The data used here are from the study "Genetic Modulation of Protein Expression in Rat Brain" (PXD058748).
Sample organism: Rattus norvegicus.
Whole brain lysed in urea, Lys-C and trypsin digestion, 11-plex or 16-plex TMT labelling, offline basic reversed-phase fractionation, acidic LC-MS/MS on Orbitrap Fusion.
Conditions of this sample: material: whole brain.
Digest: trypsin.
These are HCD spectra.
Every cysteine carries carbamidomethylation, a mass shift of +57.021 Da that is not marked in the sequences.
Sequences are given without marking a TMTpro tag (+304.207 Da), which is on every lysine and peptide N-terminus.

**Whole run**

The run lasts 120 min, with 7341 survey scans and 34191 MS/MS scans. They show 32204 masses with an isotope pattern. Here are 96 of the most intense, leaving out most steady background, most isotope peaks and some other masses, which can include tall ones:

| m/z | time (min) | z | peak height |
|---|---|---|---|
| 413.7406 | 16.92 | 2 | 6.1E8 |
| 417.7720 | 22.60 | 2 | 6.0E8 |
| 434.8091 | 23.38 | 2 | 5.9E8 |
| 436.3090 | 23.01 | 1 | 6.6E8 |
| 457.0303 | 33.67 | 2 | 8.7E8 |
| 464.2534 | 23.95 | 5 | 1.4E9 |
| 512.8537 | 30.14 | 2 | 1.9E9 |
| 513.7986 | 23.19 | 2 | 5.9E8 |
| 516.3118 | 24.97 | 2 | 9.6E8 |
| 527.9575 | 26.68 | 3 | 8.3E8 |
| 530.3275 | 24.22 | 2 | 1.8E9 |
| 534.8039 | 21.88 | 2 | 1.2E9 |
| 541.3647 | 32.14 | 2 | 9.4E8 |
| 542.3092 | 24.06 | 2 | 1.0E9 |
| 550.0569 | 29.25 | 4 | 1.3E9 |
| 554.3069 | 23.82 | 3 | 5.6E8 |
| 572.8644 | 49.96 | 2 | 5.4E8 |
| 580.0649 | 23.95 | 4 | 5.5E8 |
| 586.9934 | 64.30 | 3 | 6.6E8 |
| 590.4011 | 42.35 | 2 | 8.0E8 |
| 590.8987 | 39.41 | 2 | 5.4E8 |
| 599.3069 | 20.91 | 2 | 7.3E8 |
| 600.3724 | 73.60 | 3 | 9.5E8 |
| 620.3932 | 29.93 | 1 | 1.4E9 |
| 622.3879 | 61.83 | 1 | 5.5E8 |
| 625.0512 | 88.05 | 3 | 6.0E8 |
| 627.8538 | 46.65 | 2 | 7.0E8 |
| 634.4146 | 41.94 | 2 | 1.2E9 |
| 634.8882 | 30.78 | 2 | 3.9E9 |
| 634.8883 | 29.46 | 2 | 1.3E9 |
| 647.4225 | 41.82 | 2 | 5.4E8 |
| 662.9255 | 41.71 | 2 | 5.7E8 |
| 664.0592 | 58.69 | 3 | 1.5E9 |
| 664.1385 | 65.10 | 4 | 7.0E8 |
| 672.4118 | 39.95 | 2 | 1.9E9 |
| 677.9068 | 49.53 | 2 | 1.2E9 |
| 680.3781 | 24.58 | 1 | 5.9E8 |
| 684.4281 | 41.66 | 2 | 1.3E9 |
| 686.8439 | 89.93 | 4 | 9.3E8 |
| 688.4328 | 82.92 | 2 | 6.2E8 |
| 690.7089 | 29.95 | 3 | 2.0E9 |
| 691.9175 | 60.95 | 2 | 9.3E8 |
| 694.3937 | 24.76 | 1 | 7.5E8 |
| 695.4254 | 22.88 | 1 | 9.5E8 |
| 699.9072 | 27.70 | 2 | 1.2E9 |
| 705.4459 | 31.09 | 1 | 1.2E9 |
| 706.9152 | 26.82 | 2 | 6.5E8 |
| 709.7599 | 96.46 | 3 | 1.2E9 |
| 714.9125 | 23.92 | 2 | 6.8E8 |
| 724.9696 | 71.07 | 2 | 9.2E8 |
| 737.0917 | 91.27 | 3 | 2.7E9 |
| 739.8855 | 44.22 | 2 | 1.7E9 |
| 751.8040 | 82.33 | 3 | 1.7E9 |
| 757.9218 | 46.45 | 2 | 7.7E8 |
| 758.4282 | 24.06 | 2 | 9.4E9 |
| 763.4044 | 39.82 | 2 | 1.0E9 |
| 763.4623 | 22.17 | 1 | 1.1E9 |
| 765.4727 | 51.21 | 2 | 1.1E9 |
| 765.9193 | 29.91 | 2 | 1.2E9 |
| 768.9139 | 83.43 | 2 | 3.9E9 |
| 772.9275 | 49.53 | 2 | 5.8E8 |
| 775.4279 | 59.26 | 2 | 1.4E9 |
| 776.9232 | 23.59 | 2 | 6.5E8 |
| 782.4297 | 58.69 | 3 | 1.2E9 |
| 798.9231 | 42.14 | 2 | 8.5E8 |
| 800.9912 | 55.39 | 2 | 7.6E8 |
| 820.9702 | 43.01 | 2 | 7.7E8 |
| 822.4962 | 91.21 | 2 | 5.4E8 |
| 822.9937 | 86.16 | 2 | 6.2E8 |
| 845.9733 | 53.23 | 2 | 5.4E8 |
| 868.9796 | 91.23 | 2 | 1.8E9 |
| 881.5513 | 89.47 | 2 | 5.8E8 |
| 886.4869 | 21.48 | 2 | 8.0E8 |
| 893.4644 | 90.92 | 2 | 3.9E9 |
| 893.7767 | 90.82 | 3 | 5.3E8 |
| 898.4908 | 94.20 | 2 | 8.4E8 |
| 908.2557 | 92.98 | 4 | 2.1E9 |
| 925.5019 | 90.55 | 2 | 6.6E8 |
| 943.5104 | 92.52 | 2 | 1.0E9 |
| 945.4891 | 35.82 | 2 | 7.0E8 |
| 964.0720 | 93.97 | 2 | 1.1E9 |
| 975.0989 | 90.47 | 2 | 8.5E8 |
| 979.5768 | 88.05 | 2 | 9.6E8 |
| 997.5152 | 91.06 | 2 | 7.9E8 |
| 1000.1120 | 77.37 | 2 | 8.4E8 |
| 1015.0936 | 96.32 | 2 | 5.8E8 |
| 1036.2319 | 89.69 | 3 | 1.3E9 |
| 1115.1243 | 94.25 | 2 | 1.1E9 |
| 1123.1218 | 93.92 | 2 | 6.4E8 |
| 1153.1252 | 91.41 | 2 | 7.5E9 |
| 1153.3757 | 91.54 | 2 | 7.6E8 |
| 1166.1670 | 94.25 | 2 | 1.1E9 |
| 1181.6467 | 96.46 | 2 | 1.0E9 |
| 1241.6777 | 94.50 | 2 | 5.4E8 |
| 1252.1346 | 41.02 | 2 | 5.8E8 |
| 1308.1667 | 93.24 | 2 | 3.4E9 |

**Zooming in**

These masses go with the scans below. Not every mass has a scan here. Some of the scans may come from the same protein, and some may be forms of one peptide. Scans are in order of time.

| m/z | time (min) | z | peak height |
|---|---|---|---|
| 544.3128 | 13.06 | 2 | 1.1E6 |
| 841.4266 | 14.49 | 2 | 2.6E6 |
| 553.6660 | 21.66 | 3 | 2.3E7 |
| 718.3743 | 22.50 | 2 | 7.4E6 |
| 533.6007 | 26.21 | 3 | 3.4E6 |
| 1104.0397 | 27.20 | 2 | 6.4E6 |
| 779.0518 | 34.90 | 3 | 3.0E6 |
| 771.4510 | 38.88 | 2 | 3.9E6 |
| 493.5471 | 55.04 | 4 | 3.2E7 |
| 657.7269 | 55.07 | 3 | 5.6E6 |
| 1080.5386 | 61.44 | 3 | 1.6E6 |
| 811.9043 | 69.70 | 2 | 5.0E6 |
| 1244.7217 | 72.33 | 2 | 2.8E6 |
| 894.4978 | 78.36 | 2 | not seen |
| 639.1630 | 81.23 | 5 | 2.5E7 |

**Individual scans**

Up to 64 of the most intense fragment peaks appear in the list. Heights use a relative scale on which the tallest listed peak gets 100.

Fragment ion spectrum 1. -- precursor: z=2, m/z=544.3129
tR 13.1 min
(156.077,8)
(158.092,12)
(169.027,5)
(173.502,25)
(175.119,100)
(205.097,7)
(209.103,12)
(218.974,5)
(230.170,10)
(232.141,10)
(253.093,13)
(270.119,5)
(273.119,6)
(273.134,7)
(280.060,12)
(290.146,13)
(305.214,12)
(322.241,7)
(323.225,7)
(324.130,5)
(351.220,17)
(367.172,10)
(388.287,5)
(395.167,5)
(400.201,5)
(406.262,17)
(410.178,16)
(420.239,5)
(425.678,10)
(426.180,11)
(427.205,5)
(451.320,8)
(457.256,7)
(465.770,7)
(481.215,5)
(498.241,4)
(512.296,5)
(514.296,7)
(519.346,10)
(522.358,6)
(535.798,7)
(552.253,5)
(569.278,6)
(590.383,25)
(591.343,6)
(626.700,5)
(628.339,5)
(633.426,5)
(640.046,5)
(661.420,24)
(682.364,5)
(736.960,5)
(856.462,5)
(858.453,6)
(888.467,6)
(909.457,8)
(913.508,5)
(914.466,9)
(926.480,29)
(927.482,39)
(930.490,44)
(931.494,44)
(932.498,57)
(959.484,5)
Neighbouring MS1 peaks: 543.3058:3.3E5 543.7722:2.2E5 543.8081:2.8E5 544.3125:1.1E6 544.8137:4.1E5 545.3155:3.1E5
Rank 1: TLAAHDR (high)
Identified fragments:
175.119 → y1
590.383 → b3
661.420 → b4
406.262 → b1
410.178 → y3-NH3
290.146 → y2
305.214 → whole tag
158.092 → y1-NH3
519.346 → b2
535.798 → parent-NH3²⁺
457.256 → b6²⁺
273.119 → y2-NH3
569.278 → y5
682.364 → y6
552.253 → y5-NH3
913.508 → b6
324.130 → internal AHD
633.426 → a4
481.215 → y4-NH3
395.167 → internal AAHD
427.205 → y3
498.241 → y4

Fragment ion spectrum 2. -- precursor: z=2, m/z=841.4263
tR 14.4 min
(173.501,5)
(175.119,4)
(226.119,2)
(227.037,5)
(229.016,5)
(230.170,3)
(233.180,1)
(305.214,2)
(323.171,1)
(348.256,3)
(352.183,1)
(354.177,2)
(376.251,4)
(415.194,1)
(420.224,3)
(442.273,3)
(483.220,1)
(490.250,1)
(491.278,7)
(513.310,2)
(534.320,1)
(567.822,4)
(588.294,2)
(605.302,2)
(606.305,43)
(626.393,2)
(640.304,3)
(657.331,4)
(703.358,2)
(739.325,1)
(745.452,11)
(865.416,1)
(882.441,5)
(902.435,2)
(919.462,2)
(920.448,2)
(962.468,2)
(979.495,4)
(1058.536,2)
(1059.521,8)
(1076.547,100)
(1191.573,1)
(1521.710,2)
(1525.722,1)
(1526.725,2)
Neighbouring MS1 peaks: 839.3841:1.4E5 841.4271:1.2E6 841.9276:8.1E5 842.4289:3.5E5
Rank 1: ADDPPPQPQQER (high)
Identified fragments:
1076.547 → y9
606.305 → b3
1059.521 → y9-NH3
491.278 → b2
882.441 → y7
657.331 → y5
175.119 → y1
979.495 → y8
376.251 → b1
640.304 → y5-NH3
420.224 → internal PPPQ
348.256 → a1
305.214 → whole tag
354.177 → internal QPQ
962.468 → y8-NH3
703.358 → b4
226.119 → internal PQ
1058.536 → y9-H2O
588.294 → b3-H2O
323.171 → internal PPQ
483.220 → internal PQQE
1191.573 → y10
865.416 → y7-NH3
490.250 → y8²⁺
415.194 → y3-NH3

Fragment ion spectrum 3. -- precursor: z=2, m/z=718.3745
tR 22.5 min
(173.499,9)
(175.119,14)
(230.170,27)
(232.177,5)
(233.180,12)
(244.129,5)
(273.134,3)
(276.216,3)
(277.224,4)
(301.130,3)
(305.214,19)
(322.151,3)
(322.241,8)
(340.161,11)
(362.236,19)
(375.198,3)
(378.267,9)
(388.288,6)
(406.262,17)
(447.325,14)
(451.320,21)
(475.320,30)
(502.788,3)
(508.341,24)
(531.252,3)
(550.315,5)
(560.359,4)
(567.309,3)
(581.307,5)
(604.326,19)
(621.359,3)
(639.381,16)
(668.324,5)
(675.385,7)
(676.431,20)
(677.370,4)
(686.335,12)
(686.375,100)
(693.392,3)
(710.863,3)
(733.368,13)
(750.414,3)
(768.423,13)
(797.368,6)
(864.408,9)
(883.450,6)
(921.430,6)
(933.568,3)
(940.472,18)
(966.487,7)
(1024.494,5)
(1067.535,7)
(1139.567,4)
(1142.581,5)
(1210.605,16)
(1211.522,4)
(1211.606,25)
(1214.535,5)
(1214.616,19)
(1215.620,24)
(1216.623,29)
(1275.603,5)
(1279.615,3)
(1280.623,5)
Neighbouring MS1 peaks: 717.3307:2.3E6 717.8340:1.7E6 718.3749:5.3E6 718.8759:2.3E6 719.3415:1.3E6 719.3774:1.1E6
Rank 1: TM(+15.99)DEMGK (high)
Identified fragments:
686.375 → parent-CH4SO²⁺
508.341 → y2
451.320 → y1
604.326 → b3-CH4SO
305.214 → whole tag
406.262 → b1
639.381 → y3
733.368 → b4-CH4SO
768.423 → y4
378.267 → a1
864.408 → b5-CH4SO
966.487 → y6-CH4SO
797.368 → b4
921.430 → b6-CH4SO
883.450 → y5
668.324 → b3
750.414 → y4-H2O

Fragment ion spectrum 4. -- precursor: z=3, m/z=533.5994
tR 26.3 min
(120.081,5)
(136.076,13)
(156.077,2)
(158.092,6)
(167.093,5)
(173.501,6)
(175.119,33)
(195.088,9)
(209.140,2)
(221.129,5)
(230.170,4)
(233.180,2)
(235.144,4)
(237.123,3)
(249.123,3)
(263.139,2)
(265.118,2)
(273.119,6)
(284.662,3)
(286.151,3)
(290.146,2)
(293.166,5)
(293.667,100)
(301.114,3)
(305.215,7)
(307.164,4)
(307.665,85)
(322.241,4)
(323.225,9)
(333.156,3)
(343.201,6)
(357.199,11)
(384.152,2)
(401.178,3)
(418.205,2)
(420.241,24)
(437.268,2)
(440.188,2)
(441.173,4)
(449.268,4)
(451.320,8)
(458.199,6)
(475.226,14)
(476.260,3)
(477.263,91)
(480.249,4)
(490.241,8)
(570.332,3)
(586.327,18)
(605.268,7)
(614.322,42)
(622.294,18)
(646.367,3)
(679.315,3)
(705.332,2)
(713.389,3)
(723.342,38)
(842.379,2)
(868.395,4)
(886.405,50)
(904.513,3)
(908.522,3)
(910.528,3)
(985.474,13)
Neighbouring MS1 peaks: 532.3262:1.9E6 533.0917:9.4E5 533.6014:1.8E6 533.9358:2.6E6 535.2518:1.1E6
Rank 1: DGHVYTFGQDR (high)
Identified fragments:
477.263 → b2
307.665 → b3²⁺
886.405 → y7
614.322 → b3
723.342 → y6
175.119 → y1
420.241 → b1
622.294 → y5
586.327 → a3
475.226 → y4
136.076 → imm Y
985.474 → y8
357.199 → b4²⁺
195.088 → internal GH
305.215 → whole tag
605.268 → y5-NH3
458.199 → y4-NH3
158.092 → y1-NH3
273.119 → y2-NH3
120.081 → imm F
221.129 → internal TF-CO
167.093 → internal GH-CO
235.144 → internal VY-CO
449.268 → a2
868.395 → y7-H2O
480.249 → b6-H2O²⁺
301.114 → internal GQD
333.156 → internal FGQ
249.123 → internal TF
713.389 → b4
401.178 → y3-NH3
237.123 → internal YT-CO
418.205 → y3
705.332 → y6-H2O
290.146 → y2
263.139 → internal VY
265.118 → internal YT

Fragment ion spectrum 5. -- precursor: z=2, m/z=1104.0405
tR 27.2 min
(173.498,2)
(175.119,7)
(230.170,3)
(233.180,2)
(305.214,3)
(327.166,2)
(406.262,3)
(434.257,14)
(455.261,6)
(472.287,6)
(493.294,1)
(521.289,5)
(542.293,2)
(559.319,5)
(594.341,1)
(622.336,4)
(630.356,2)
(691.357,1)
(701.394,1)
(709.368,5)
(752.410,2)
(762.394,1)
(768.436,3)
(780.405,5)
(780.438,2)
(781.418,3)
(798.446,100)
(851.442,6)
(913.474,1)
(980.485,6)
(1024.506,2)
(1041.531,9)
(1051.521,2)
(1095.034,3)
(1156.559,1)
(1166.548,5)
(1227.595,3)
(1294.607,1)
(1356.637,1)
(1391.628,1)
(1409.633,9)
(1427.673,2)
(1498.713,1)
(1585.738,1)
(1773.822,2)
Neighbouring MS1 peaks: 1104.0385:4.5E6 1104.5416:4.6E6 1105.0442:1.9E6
Rank 1: ESTSAAEADQDPAASPSLR (high)
Identified fragments:
798.446 → y8
434.257 → b1
1041.531 → y10
1409.633 → b11
175.119 → y1
455.261 → y4-NH3
472.287 → y4
851.442 → b6
980.485 → b7
780.405 → b5
559.319 → y5
1166.548 → b9
521.289 → b2
709.368 → b4
622.336 → b3
1095.034 → parent-H2O²⁺
1227.595 → y12
781.418 → y8-NH3
406.262 → a1
305.214 → whole tag
1051.521 → b8
780.438 → y8-H2O
630.356 → y6
542.293 → y5-NH3
327.166 → internal PAAS
1427.673 → y14
752.410 → a5
1024.506 → y10-NH3
1773.822 → y18
913.474 → y9
691.357 → b4-H2O
762.394 → b5-H2O
1294.607 → b10
1585.738 → y16
1156.559 → y11
493.294 → a2
1498.713 → y15
594.341 → a3
701.394 → y7
1356.637 → y13
1391.628 → b11-H2O

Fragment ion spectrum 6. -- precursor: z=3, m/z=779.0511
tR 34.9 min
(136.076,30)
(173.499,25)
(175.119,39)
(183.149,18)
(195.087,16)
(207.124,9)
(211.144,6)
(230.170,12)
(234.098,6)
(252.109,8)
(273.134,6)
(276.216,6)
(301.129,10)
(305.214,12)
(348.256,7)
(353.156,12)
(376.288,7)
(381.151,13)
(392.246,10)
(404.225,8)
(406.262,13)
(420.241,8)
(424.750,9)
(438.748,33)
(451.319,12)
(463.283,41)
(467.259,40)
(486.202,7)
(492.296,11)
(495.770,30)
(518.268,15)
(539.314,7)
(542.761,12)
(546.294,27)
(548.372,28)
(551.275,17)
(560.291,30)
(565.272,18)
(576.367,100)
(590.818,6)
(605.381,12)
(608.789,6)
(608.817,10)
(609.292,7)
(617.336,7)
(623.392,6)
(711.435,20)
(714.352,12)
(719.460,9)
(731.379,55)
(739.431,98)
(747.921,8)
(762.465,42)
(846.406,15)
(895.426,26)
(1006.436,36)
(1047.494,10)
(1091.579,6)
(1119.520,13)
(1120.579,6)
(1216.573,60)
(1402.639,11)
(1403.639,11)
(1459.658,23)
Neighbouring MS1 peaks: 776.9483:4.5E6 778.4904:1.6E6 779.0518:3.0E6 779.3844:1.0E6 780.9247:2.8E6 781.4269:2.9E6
Rank 1: TGIYHGGEPLCDNVNTQR (high)
Identified fragments:
576.367 → b3
739.431 → b4
1216.573 → y10
731.379 → y6
463.283 → b2
467.259 → b6²⁺
175.119 → y1
1006.436 → y8
438.748 → b5²⁺
560.291 → b8²⁺
495.770 → b7²⁺
136.076 → imm Y
548.372 → a3
1459.658 → y13
711.435 → a4
183.149 → internal PL-CO
195.087 → internal HG
518.268 → y4
846.406 → y7
381.151 → internal HGGE
1119.520 → y9
406.262 → b1
305.214 → whole tag
714.352 → y6-NH3
1403.639 → y12 M+1
1402.639 → y12
301.129 → internal YH
608.817 → b9²⁺
404.225 → y3
252.109 → internal HGG
617.336 → y5
609.292 → y10²⁺ M+1
486.202 → internal PLCD
608.789 → y10²⁺
211.144 → internal PL
273.134 → internal YH-CO

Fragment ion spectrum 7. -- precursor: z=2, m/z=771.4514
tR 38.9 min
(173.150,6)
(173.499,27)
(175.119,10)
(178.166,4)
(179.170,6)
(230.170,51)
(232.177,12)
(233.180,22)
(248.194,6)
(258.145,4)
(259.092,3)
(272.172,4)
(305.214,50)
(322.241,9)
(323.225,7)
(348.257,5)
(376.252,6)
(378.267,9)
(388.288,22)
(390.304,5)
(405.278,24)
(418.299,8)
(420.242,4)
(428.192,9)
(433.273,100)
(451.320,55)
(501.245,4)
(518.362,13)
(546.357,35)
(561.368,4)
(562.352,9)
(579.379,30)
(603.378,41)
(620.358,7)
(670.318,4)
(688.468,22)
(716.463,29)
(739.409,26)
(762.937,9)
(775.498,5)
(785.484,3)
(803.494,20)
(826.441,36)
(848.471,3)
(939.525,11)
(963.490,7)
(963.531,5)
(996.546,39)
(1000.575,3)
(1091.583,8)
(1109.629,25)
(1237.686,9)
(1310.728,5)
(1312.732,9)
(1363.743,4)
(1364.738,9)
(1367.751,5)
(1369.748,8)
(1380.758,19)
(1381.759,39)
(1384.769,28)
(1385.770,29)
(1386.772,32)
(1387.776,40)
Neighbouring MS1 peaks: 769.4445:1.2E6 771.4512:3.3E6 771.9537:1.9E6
Rank 1: QLGLSCQK (high)
Identified fragments:
433.273 → b1
451.320 → y1
305.214 → whole tag
603.378 → b3
996.546 → y6
826.441 → y4
546.357 → b2
579.379 → y2
716.463 → b4
739.409 → y3
1109.629 → y7
405.278 → a1
688.468 → a4
803.494 → b5
518.362 → a2
939.525 → y5
562.352 → y2-NH3
762.937 → parent-NH3²⁺
1091.583 → b7
963.531 → b6
775.498 → a5
561.368 → y2-H2O
258.145 → internal GLS
785.484 → b5-H2O

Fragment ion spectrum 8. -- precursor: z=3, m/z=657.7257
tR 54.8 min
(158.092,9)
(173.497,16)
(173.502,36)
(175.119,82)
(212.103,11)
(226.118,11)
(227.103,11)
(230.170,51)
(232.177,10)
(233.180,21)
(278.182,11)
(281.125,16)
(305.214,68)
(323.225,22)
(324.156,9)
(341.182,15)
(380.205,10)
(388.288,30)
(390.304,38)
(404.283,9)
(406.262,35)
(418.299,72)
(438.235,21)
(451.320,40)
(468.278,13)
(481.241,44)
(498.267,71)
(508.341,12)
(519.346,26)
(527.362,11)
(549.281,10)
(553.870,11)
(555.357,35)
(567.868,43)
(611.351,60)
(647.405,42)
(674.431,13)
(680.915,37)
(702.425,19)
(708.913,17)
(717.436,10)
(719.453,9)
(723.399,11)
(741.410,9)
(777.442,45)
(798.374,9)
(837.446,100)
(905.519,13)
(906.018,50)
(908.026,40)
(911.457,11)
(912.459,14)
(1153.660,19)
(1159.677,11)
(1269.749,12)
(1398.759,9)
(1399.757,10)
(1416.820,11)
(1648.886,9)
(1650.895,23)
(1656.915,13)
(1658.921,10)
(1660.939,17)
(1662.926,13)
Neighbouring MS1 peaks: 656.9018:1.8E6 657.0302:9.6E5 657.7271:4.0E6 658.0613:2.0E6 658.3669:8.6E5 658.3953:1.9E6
Rank 1: IHFKPELPPER (high)
Identified fragments:
837.446 → y7
175.119 → y1
418.299 → b1
498.267 → y4
305.214 → whole tag
611.351 → y5
777.442 → y10²⁺
481.241 → y4-NH3
567.868 → b4²⁺
390.304 → a1
680.915 → b6²⁺
555.357 → b2
702.425 → b3
708.913 → y9²⁺
674.431 → a3
1269.749 → y8
227.103 → internal PE
527.362 → a2
1416.820 → y9
278.182 → b2²⁺
717.436 → internal HFK
324.156 → internal PPE
158.092 → y1-NH3

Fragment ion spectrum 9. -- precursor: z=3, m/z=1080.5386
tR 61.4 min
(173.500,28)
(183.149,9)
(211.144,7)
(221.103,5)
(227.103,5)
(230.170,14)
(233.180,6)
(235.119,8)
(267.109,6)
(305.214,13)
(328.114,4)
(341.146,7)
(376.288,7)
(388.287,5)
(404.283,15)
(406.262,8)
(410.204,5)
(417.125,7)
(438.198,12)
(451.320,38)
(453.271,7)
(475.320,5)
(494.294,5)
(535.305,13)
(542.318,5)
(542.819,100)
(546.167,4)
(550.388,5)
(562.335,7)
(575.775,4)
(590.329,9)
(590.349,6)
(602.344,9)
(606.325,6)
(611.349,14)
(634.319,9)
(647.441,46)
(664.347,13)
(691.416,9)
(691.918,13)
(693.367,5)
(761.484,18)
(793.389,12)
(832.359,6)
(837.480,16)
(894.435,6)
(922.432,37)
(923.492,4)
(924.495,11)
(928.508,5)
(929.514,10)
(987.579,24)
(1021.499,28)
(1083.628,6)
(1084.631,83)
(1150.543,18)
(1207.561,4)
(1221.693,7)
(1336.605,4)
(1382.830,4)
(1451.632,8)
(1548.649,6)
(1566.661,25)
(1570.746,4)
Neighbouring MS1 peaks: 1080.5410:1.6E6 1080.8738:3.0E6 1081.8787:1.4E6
Rank 1: TEEEEVEGEDDPILEHPPENPVK (high)
Identified fragments:
542.819 → y7²⁺
1084.631 → y7
647.441 → y3
451.320 → y1
922.432 → b5
1021.499 → b6
1566.661 → b11
987.579 → y6
761.484 → y4
1150.543 → b7
837.480 → y12²⁺
611.349 → y8²⁺
305.214 → whole tag
535.305 → b2
664.347 → b3
438.198 → internal PPEN
793.389 → b4
183.149 → internal PI-CO
634.319 → internal PPENPV
602.344 → y8-H2O²⁺
590.329 → internal PILEH
406.262 → b1
1451.632 → b10
235.119 → internal HP
1221.693 → y8
453.271 → internal PILE
211.144 → internal PI
341.146 → internal PEN
417.125 → internal GEDD
894.435 → a5
267.109 → internal EH
1548.649 → b11-H2O
227.103 → internal PE
550.388 → y2
494.294 → y6²⁺
1336.605 → b9
1207.561 → b8
328.114 → internal DDP

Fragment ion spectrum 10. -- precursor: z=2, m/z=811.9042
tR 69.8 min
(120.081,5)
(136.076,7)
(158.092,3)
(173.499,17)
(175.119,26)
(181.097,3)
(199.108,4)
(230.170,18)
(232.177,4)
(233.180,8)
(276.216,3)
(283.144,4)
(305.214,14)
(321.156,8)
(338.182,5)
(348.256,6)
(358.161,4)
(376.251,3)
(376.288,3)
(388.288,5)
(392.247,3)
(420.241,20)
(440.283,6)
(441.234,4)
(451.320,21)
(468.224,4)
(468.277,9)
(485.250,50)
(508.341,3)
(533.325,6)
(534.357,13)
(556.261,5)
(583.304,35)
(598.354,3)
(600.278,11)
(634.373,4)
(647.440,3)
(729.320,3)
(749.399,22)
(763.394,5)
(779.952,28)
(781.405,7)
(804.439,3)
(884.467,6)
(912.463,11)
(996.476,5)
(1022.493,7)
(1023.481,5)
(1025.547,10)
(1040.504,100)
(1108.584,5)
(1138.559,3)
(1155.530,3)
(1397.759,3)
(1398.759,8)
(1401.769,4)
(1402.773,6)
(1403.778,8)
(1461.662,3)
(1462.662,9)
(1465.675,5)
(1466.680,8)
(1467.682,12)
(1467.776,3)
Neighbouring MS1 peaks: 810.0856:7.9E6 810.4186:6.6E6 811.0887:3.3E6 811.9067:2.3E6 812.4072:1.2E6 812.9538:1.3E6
Rank 1: YDPTIEDFYR (high)
Identified fragments:
1040.504 → y8
485.250 → y3
583.304 → b2
175.119 → y1
305.214 → whole tag
600.278 → y4
468.277 → b1
321.156 → y2-NH3
781.405 → b4
136.076 → imm Y
1022.493 → y8-H2O
440.283 → a1
338.182 → y2
1023.481 → y8-NH3
556.261 → internal PTIED
763.394 → b4-H2O
120.081 → imm F
199.108 → internal PT
358.161 → internal IED
468.224 → y3-NH3
441.234 → internal PTIE
158.092 → y1-NH3
1155.530 → y9
729.320 → y5
181.097 → internal PT-H2O
1138.559 → b7

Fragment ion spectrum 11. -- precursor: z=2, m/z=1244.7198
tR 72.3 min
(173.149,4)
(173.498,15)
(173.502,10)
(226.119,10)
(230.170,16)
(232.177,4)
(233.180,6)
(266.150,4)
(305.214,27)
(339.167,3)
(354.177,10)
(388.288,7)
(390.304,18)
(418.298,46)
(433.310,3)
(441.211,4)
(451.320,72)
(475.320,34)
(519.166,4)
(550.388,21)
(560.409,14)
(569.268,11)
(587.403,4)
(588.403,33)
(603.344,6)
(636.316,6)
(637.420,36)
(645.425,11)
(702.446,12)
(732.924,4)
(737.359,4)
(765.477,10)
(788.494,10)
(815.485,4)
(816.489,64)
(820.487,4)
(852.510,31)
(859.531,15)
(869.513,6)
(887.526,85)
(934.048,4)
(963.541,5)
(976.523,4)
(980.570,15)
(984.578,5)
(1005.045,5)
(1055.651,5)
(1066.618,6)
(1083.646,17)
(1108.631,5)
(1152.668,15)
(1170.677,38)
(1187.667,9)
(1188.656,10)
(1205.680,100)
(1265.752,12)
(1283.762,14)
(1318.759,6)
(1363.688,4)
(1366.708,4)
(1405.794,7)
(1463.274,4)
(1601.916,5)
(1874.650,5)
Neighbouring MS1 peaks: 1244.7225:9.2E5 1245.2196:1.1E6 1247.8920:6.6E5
Rank 1: LGLGGNAPVSIPQQSQSVK (high)
Identified fragments:
1205.680 → y8
887.526 → b7
451.320 → y1
816.489 → b6
418.298 → b1
1170.677 → b10
637.420 → y3
475.320 → b2
588.403 → b3
852.510 → y5
305.214 → whole tag
550.388 → y2
390.304 → a1
1083.646 → b9
980.570 → y6
859.531 → a7
1152.668 → b10-H2O
1283.762 → b11
560.409 → a3
702.446 → b5
1265.752 → b11-H2O
569.268 → internal PQQSQ
645.425 → b4
226.119 → internal PQ
765.477 → y4
1188.656 → y8-NH3
354.177 → internal PQQ
788.494 → a6
1187.667 → y8-H2O
1405.794 → y10
1318.759 → y9
869.513 → b7-H2O
1066.618 → b9-NH3
984.578 → b8
1055.651 → a9
1108.631 → y7
1601.916 → y12
963.541 → y6-NH3
441.211 → internal PQQS
433.310 → y1-H2O

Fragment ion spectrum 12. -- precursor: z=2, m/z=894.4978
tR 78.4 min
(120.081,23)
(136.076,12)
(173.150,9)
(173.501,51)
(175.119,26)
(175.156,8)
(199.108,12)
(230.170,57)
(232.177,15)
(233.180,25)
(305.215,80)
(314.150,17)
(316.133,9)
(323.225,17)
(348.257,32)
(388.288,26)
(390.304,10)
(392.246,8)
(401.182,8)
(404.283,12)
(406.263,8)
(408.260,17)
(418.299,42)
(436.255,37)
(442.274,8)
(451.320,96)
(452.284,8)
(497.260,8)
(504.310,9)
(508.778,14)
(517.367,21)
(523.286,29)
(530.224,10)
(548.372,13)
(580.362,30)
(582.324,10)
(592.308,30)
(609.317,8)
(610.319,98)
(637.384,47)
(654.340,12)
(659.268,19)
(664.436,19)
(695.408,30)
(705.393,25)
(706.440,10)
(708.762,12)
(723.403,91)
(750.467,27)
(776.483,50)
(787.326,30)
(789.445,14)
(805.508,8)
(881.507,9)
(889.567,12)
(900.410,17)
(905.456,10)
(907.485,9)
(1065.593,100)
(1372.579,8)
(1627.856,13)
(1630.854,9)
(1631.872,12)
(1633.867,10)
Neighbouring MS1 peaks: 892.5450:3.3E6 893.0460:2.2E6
Rank 1: MSSIPSMIGEK (high)
Identified fragments:
1065.593 → y7
610.319 → b3
451.320 → y1
723.403 → b4
305.215 → whole tag
637.384 → y3
436.255 → b1
695.408 → a4
580.362 → y2
592.308 → b3-H2O
523.286 → b2
750.467 → y4
705.393 → b4-H2O
408.260 → a1
582.324 → a3
907.485 → b6
881.507 → y5
316.133 → internal PSM

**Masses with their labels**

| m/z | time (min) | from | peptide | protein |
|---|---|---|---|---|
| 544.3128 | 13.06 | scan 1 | TLAAHDR | Herc1 |
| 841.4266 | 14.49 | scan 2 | ADDPPPQPQQER | Herc1 |
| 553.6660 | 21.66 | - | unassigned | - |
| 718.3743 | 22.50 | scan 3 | TM(+15.99)DEMGK | Maoa |
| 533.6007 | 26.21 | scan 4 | DGHVYTFGQDR | Herc1 |
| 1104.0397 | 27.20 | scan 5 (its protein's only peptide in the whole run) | ESTSAAEADQDPAASPSLR | Tmem117 (rests on one peptide) |
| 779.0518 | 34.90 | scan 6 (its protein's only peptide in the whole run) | TGIYHGGEPLCDNVNTQR | Pik3ca (rests on one peptide) |
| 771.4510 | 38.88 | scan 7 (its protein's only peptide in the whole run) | QLGLSCQK | Acy1a (rests on one peptide) |
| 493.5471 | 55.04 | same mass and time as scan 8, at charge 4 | IHFKPELPPER | Maoa |
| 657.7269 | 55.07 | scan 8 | IHFKPELPPER | Maoa |
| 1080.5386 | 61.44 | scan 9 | TEEEEVEGEDDPILEHPPENPVK | Impact |
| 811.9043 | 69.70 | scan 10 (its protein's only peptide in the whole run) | YDPTIEDFYR | Rap2b (rests on one peptide) |
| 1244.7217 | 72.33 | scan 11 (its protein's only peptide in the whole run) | LGLGGNAPVSIPQQSQSVK | Adnp (rests on one peptide) |
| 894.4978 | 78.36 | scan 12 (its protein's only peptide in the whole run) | MSSIPSMIGEK | Elfn2 (rests on one peptide) |
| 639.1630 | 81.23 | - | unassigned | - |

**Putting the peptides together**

- Scans 1, 2 and 4: 3 peptides of HECT and RLD domain containing E3 ubiquitin protein ligase family member 1 (Herc1, A0A0G2JTT6). These scans cover residues 1414-1425, 3402-3408 and 4265-4275 of its 4869 residues.
- Scans 3 and 8: 2 peptides of Amine oxidase [flavin-containing] A (Maoa, P21396). These scans cover residues 130-136 and 281-291 of its 526 residues.